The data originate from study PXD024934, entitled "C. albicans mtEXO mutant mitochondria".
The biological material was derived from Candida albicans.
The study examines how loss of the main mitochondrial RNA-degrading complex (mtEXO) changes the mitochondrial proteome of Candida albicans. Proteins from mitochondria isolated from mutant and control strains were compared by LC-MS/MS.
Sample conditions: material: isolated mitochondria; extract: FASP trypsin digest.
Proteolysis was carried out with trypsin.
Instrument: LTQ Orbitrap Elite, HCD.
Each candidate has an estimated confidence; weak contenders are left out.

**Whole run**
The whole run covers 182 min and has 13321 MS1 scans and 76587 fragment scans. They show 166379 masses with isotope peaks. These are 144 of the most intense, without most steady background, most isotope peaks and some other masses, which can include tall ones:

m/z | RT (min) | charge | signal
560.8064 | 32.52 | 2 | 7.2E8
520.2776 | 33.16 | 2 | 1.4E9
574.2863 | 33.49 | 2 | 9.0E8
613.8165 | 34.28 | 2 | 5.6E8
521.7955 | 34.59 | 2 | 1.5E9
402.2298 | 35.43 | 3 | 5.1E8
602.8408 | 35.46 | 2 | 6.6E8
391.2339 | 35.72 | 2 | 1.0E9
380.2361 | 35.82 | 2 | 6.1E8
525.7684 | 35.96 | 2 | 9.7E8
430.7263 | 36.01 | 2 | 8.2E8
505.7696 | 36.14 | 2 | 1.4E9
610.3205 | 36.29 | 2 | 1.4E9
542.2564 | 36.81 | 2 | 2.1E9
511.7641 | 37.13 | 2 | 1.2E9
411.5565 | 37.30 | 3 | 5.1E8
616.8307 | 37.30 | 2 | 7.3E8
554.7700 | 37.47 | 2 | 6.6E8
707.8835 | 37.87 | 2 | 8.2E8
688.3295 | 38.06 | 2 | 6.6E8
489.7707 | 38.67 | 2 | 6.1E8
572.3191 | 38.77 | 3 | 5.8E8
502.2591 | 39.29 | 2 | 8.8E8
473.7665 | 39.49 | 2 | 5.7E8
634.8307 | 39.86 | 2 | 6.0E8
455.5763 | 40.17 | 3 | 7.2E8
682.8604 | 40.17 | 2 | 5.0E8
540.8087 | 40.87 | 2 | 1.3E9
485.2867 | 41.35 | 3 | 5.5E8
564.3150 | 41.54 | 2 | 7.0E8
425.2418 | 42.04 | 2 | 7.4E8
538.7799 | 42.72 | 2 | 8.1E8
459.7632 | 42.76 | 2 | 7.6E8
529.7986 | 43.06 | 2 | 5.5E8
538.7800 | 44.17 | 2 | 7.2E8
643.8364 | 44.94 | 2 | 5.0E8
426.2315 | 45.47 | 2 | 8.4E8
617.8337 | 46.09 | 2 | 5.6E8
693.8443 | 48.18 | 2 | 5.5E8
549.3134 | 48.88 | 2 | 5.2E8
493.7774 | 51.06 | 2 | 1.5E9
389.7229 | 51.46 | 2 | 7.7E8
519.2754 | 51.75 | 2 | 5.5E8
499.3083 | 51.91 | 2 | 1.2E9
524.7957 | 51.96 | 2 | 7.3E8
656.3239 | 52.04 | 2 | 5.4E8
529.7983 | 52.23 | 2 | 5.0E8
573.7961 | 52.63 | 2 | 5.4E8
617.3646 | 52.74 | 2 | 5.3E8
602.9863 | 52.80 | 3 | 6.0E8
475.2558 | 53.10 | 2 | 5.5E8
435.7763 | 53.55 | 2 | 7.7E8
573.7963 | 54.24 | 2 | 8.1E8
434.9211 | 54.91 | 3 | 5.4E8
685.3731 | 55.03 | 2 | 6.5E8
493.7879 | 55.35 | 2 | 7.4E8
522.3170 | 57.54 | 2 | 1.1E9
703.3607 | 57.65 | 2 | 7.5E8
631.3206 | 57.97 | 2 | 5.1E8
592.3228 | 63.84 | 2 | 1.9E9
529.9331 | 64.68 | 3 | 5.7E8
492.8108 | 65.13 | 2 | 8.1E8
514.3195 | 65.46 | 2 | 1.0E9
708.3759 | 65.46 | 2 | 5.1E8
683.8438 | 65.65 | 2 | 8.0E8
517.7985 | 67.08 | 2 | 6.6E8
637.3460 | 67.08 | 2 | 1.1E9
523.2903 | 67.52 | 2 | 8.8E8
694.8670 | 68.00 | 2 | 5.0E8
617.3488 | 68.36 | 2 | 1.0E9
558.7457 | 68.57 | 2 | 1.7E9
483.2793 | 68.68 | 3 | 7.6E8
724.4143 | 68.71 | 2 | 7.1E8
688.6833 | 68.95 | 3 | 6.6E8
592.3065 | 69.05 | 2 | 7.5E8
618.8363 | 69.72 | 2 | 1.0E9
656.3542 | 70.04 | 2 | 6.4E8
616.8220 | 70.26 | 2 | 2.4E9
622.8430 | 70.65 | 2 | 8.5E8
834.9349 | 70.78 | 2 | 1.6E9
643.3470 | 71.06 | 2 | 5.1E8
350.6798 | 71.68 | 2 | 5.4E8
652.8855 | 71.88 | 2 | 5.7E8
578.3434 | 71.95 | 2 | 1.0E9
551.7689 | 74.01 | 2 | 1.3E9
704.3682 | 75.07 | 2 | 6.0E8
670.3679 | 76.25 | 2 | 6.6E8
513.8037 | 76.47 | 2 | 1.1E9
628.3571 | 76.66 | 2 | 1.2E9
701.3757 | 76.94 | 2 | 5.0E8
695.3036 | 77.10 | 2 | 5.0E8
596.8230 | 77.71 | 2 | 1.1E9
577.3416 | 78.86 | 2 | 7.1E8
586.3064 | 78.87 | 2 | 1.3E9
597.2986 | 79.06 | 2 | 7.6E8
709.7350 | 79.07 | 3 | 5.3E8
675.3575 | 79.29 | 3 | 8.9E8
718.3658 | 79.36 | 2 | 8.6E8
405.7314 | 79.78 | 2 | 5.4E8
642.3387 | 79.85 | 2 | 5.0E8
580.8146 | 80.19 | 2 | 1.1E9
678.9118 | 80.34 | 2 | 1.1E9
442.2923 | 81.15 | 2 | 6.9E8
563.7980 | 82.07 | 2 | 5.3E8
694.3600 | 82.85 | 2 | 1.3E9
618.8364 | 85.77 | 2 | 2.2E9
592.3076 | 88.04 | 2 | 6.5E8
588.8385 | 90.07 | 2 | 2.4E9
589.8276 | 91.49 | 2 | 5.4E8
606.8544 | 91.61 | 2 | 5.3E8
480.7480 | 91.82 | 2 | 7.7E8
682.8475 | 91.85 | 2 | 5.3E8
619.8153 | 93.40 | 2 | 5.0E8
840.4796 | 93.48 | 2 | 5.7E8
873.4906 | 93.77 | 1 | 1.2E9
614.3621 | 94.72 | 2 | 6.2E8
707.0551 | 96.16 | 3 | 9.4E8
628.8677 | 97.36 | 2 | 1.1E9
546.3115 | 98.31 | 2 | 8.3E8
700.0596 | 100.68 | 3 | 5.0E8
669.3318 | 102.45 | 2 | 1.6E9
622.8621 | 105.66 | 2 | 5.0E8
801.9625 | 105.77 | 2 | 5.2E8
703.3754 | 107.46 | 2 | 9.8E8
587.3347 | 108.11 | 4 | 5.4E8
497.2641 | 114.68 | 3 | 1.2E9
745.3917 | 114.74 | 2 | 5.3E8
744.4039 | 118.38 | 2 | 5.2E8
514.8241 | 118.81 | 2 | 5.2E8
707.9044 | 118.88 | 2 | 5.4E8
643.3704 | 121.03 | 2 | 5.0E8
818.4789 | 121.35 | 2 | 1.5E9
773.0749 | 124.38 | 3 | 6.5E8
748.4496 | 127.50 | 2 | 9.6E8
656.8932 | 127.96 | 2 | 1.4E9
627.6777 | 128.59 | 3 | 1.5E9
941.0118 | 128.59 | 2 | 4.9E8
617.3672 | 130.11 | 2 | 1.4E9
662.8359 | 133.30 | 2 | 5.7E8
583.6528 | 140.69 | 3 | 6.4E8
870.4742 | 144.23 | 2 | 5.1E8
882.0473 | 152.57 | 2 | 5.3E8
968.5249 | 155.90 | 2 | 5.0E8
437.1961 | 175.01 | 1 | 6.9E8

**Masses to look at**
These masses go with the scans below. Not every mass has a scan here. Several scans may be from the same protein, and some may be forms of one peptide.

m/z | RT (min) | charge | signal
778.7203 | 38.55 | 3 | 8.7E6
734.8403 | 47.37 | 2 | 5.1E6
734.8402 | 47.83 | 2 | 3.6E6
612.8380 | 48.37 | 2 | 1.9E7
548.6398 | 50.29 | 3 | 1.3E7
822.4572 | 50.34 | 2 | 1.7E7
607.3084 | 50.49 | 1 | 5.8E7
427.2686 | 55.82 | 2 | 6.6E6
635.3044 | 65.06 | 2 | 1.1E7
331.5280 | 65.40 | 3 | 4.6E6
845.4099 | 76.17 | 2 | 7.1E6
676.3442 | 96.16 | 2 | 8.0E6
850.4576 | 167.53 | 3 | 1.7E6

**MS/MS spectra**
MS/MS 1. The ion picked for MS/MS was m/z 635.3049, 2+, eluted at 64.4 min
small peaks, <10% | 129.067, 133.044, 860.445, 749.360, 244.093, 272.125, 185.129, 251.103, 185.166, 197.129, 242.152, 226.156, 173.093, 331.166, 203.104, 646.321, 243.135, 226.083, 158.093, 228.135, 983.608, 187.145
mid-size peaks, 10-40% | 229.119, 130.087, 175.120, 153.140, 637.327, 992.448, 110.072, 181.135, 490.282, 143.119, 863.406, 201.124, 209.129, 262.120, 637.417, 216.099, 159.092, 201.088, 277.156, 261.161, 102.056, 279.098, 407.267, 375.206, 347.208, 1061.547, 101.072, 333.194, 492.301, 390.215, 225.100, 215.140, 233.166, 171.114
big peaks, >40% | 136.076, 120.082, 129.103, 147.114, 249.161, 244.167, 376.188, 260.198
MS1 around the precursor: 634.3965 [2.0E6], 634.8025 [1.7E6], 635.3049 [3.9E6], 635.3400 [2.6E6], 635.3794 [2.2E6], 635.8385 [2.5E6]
Candidate sequences:
1) YLENDGSPFAR at M+1 (confidence 80%)
Matched peaks: immonium E (102.056), immonium F (120.082), immonium Y (136.076), y1-NH3+ (158.093), y1+ (175.120), a2+ (249.161), b2+ (277.156), y4+ (490.282), y7+ (749.360), y8+ (863.406), y9+ (992.448)

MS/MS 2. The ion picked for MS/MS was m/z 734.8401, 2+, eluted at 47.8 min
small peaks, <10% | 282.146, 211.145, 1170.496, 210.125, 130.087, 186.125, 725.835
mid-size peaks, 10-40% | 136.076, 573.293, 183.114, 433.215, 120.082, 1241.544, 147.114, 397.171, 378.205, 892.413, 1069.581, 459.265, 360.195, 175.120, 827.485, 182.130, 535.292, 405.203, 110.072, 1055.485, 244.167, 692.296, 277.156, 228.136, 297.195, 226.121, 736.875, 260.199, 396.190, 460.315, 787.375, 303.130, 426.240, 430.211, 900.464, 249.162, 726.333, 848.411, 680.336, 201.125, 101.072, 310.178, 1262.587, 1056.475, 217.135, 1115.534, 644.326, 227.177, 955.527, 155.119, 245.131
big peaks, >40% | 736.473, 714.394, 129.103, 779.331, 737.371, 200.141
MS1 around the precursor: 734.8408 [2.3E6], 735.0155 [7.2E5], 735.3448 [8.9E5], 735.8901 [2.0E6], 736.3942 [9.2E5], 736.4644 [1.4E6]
Candidate sequences:
1) QVADYISGSDGSNR (confidence 99%)
Matched peaks: a1+ (101.072), immonium Y (136.076), y1+ (175.120), a2+ (200.141), b2-H2O+ (210.125), b2+ (228.136), b3-NH3+ (282.146), b4-H2O+ (396.190), b4-NH3+ (397.171), y4+ (433.215), y7+ (692.296), prec-H2O++ (725.835), prec-NH3++ (726.333), y8+ (779.331), y9+ (892.413), y10+ (1055.485), y11+ (1170.496), y12+ (1241.544)

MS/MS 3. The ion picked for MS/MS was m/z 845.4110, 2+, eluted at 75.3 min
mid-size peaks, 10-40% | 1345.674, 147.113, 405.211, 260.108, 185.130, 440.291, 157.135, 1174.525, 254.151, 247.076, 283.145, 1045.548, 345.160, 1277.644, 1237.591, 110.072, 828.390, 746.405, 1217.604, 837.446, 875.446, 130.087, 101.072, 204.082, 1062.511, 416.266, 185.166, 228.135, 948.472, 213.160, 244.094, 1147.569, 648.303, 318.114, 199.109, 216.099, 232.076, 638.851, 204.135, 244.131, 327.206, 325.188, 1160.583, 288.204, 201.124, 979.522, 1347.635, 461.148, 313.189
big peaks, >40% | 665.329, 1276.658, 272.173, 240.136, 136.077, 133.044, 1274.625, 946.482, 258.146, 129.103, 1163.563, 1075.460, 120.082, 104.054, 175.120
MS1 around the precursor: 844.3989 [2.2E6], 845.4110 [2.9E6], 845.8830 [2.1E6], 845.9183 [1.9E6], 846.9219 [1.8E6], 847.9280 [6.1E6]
Candidate sequences:
1) ALC[Carbamidomethyl]AGGDVAEC[Carbamidomethyl]AVQIR (confidence 99%)
Matched peaks: immonium Q (101.072), immonium C(cam) (133.044), a2+ (157.135), y1+ (175.120), b2+ (185.130), y2+ (288.204), b3+ (345.160), y3+ (416.266), y6+ (746.405), y7+ (875.446), y8+ (946.482), y9+ (1045.548), y10+ (1160.583), y11+ (1217.604), y12+ (1274.625), y13+ (1345.674)

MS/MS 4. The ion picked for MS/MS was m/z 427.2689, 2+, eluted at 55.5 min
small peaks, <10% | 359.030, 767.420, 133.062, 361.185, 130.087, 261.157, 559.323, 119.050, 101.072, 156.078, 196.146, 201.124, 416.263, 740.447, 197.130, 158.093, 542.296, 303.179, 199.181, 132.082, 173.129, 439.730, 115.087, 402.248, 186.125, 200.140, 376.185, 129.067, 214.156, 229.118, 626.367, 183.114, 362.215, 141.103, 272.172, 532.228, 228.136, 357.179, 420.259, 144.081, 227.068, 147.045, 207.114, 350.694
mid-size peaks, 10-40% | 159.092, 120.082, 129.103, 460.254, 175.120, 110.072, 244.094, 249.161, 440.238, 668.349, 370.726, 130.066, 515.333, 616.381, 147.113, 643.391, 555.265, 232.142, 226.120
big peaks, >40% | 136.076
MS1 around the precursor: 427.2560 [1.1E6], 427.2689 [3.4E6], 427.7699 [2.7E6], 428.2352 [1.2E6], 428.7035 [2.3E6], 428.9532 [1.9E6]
Candidate sequences:
1) IPQLINR (confidence 90%)
Matched peaks: immonium Q (101.072), y1-NH3+ (158.093), y1+ (175.120), y6-NH3++ (362.215), y6++ (370.726), y3+ (402.248), y4+ (515.333), y5-NH3+ (626.367), y5+ (643.391), y6+ (740.447)

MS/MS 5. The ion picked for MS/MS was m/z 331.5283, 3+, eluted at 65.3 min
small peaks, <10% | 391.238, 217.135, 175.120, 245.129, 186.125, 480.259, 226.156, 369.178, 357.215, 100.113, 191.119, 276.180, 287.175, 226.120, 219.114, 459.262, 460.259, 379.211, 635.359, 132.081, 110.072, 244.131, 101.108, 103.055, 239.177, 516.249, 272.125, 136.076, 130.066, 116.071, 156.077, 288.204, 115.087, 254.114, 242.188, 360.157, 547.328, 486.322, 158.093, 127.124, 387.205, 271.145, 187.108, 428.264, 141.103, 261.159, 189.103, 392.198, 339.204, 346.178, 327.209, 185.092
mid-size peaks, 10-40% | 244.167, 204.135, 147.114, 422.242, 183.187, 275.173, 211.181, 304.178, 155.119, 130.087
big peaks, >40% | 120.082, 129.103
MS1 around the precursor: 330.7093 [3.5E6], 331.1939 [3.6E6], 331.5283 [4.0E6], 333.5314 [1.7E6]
Candidate sequences:
1) IKDPFFPK at M+1 (confidence 98%)
Matched peaks: immonium K (101.108), immonium F (120.082), y1-H2O+ (129.103), y1-NH3+ (130.087), y1+ (147.114), y2-H2O+ (226.156), b2+ (242.188), y2+ (244.167), b3-H2O+ (339.204), b3+ (357.215), internal-DPF (360.157), y3+ (391.238), internal-PFF (392.198), y5+ (635.359)

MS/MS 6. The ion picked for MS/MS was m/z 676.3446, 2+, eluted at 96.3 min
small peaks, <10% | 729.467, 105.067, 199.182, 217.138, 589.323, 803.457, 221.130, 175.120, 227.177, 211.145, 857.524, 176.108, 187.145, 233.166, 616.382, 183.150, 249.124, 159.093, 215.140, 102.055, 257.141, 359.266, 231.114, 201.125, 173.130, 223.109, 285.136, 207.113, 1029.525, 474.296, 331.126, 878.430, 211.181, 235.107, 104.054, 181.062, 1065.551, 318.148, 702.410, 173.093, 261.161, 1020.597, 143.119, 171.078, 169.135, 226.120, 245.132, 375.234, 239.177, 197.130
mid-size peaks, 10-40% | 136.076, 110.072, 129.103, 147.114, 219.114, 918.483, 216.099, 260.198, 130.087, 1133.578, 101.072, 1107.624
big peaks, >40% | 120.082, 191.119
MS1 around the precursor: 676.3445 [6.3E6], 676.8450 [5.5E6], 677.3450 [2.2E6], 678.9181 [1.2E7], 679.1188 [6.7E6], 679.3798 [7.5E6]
Candidate sequences:
1) AFSQDTIDDVLK (confidence 99%)
Matched peaks: immonium Q (101.072), immonium F (120.082), y1-H2O+ (129.103), y1-NH3+ (130.087), y1+ (147.114), internal-TI-CO (187.145), a2+ (191.119), internal-TI-H2O (197.130), internal-FS-CO (207.113), internal-TI (215.140), internal-SQ (216.099), b2+ (219.114), internal-FS (235.107), y2+ (260.198), internal-SQD (331.126), y3+ (359.266), y4+ (474.296), y5+ (589.323), y6+ (702.410), y7+ (803.457), y8+ (918.483), y9-NH3+ (1029.525), y10+ (1133.578)

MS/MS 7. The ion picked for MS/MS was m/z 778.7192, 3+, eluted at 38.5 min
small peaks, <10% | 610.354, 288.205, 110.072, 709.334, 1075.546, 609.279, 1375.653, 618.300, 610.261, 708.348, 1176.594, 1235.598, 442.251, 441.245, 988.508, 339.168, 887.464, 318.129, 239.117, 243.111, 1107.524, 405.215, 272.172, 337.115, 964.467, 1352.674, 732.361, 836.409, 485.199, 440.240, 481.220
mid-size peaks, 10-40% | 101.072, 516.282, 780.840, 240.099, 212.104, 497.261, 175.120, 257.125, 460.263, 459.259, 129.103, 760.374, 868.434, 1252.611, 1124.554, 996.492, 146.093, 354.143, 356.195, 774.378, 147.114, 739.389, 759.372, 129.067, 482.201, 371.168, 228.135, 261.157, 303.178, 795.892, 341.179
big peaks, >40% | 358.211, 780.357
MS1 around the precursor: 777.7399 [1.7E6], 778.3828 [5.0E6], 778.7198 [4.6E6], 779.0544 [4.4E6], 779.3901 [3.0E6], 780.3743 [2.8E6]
Candidate sequences: no confident match

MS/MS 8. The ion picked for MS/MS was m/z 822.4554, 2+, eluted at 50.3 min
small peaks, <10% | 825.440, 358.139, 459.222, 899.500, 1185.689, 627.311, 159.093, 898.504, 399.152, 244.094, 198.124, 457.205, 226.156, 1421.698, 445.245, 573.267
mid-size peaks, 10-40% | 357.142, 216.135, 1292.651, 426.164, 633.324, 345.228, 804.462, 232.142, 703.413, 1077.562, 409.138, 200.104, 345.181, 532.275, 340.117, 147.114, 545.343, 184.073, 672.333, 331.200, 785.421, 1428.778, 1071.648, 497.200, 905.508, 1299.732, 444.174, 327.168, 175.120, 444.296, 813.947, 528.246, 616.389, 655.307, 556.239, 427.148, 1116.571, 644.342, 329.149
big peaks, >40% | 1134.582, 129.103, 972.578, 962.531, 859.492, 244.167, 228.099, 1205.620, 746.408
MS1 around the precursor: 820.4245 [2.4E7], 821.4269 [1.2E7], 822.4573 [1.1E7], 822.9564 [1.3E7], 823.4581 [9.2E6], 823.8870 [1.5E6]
Candidate sequences:
1) SKENNVIILTSNSPK (confidence 99%)
Matched peaks: y1-H2O+ (129.103), y1+ (147.114), b2-H2O+ (198.124), b2+ (216.135), y2-H2O+ (226.156), y2+ (244.167), b3-H2O+ (327.168), y3+ (331.200), b3+ (345.181), internal-ENN (358.139), y4+ (445.245), internal-ENNV (457.205), b4+ (459.222), y5+ (532.275), b5-NH3+ (556.239), b5+ (573.267), y6+ (633.324), a6+ (644.342), b6-NH3+ (655.307), b6+ (672.333), y7+ (746.408), b7+ (785.421), prec-NH3++ (813.947), y8+ (859.492), b8+ (898.504), b8+ isotope (899.500), y9+ (972.578), y10+ (1071.648), y11+ (1185.689), y12+ (1299.732), y13+ (1428.778)

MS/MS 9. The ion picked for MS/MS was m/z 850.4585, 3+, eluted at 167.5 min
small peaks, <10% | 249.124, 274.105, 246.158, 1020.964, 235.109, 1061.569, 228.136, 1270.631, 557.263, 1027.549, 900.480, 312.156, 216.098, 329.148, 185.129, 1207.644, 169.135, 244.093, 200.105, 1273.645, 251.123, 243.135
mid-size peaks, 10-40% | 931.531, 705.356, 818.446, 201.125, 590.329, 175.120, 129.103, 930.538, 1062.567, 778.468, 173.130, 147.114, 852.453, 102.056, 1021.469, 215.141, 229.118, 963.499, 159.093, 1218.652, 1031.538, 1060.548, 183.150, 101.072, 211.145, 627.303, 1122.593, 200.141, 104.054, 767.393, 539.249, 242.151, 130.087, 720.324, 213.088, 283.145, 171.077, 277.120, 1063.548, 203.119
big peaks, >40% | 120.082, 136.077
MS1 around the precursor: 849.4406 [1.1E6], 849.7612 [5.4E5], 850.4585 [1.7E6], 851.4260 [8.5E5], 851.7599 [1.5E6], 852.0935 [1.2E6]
Candidate sequences:
1) KLNSLNTEMIELMTPPILEYAK at M+1 (confidence 65%)
Matched peaks: immonium E (102.056), immonium M (104.054), y1-H2O+ (129.103), y1-NH3+ (130.087), immonium Y (136.077), y1+ (147.114), y2-H2O+ (200.141), y2-NH3+ (201.125), b8+ (900.480), y8+ (930.538), b17++ (963.499), b9+ (1031.538), b11+ (1273.645)

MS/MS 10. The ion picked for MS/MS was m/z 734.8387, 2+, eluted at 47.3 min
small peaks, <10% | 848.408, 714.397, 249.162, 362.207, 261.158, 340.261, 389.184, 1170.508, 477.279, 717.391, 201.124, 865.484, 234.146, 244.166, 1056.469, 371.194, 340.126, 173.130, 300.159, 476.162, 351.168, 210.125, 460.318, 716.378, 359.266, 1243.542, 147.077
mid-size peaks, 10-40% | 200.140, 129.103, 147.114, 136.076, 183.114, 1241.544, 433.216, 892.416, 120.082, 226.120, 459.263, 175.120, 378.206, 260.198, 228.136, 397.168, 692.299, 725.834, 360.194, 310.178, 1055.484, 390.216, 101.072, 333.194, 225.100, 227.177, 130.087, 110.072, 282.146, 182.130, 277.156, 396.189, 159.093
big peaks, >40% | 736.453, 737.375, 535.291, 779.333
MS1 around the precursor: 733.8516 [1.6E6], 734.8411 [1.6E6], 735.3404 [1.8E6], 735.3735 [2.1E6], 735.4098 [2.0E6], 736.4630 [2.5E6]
The same precursor as scan 2. The peaks in common include scan 2's y1+, y4+, y7+, y8+, y9+, y10+, y11+ and y12+.
Candidate sequences:
1) QVADYISGSDGSNR (confidence 99%)
Matched peaks: a1+ (101.072), immonium Y (136.076), y1+ (175.120), a2+ (200.140), b2-H2O+ (210.125), b2+ (228.136), b3-NH3+ (282.146), b4-H2O+ (396.189), y4+ (433.216), y7+ (692.299), prec-H2O++ (725.834), y8+ (779.333), y9+ (892.416), y10+ (1055.484), y11+ (1170.508), y12+ (1241.544)

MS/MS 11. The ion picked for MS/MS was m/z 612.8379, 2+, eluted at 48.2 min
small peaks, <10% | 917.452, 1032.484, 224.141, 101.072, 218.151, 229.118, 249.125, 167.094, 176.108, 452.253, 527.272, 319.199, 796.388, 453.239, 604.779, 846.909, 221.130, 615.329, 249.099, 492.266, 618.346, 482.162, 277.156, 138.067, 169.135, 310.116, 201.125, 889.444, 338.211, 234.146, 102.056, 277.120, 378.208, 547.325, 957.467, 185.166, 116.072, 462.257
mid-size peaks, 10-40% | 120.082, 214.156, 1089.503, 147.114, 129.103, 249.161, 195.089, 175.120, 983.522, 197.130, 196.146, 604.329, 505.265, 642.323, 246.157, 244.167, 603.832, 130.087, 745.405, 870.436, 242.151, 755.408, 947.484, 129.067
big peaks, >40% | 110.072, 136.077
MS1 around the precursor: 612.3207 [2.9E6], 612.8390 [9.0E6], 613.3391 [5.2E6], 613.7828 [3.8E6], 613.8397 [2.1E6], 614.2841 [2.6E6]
Candidate sequences:
1) QILDLHGETAK (confidence 99%)
Matched peaks: a1+ (101.072), immonium E (102.056), immonium H (110.072), y1-H2O+ (129.103), y1-NH3+ (130.087), y1+ (147.114), internal-HG-CO (167.094), internal-HG (195.089), y2-NH3+ (201.125), a2+ (214.156), y2+ (218.151), b2-H2O+ (224.141), internal-LD (229.118), b2+ (242.151), y3+ (319.199), b3-NH3+ (338.211), y7++ (378.208), b4-H2O+ (452.253), b4-NH3+ (453.239), y9++ (492.266), y5+ (505.265), prec-H2O++ (603.832), prec-NH3++ (604.329), y6+ (642.323), y7+ (755.408), y8+ (870.436), b8-NH3+ (889.444), y9+ (983.522)

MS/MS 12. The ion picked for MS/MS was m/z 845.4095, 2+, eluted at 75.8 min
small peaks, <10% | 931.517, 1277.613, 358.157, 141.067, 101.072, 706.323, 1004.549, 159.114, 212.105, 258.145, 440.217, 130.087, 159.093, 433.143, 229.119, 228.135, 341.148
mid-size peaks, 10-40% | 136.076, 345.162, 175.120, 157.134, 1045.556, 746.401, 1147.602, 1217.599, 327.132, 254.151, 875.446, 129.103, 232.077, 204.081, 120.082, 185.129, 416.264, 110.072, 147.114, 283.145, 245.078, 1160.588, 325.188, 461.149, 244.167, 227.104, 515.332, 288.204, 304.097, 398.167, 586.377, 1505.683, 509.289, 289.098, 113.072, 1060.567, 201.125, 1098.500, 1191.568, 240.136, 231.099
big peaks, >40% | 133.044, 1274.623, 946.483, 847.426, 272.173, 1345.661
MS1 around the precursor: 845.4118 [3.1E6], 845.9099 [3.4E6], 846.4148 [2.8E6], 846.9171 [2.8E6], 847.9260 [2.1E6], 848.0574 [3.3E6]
Same precursor as scan 3. Shared peaks include scan 3's y6+, y7+, y8+, y9+, y10+, y11+, y12+ and y13+.
Candidate sequences:
1) ALC[Carbamidomethyl]AGGDVAEC[Carbamidomethyl]AVQIR (confidence 99%)
Matched peaks: immonium Q (101.072), immonium C(cam) (133.044), a2+ (157.134), y1+ (175.120), b2+ (185.129), y2+ (288.204), internal-C[Carbamidomethyl]AG (289.098), b3+ (345.162), y3+ (416.264), y4+ (515.332), y5+ (586.377), y6+ (746.401), y7+ (875.446), y8+ (946.483), y9+ (1045.556), y10+ (1160.588), y11+ (1217.599), y12+ (1274.623), y13+ (1345.661), y14+ (1505.683)

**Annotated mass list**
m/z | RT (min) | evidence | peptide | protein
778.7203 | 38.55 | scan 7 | unassigned | -
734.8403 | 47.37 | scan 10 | QVADYISGSDGSNR | EHD3
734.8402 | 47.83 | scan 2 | QVADYISGSDGSNR | EHD3
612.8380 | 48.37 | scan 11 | QILDLHGETAK | EHD3
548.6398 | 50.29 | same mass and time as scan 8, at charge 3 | SKENNVIILTSNSPK | EHD3
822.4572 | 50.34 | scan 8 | SKENNVIILTSNSPK | EHD3
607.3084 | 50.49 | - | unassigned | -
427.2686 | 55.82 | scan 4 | IPQLINR | EHD3
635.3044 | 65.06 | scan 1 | YLENDGSPFAR at M+1 (uncertain) | EHD3, if the peptide is right
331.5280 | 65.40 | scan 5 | IKDPFFPK at M+1 | EHD3
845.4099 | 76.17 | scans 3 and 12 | ALC[Carbamidomethyl]AGGDVAEC[Carbamidomethyl]AVQIR | EHD3
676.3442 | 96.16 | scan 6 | AFSQDTIDDVLK | EHD3
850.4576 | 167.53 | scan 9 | KLNSLNTEMIELMTPPILEYAK at M+1 (uncertain) | EHD3, if the peptide is right

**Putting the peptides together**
- Scans 2, 3, 4, 5, 6, 8, 10, 11 and 12: 7 peptides of 3-hydroxyisobutyryl-CoA hydrolase (EHD3, Q5AI24). These scans cover residues 81-111, 226-232, 289-300, 376-383, 436-449 and 478-488 of its 502 residues. Scans 1 and 9 may belong here too.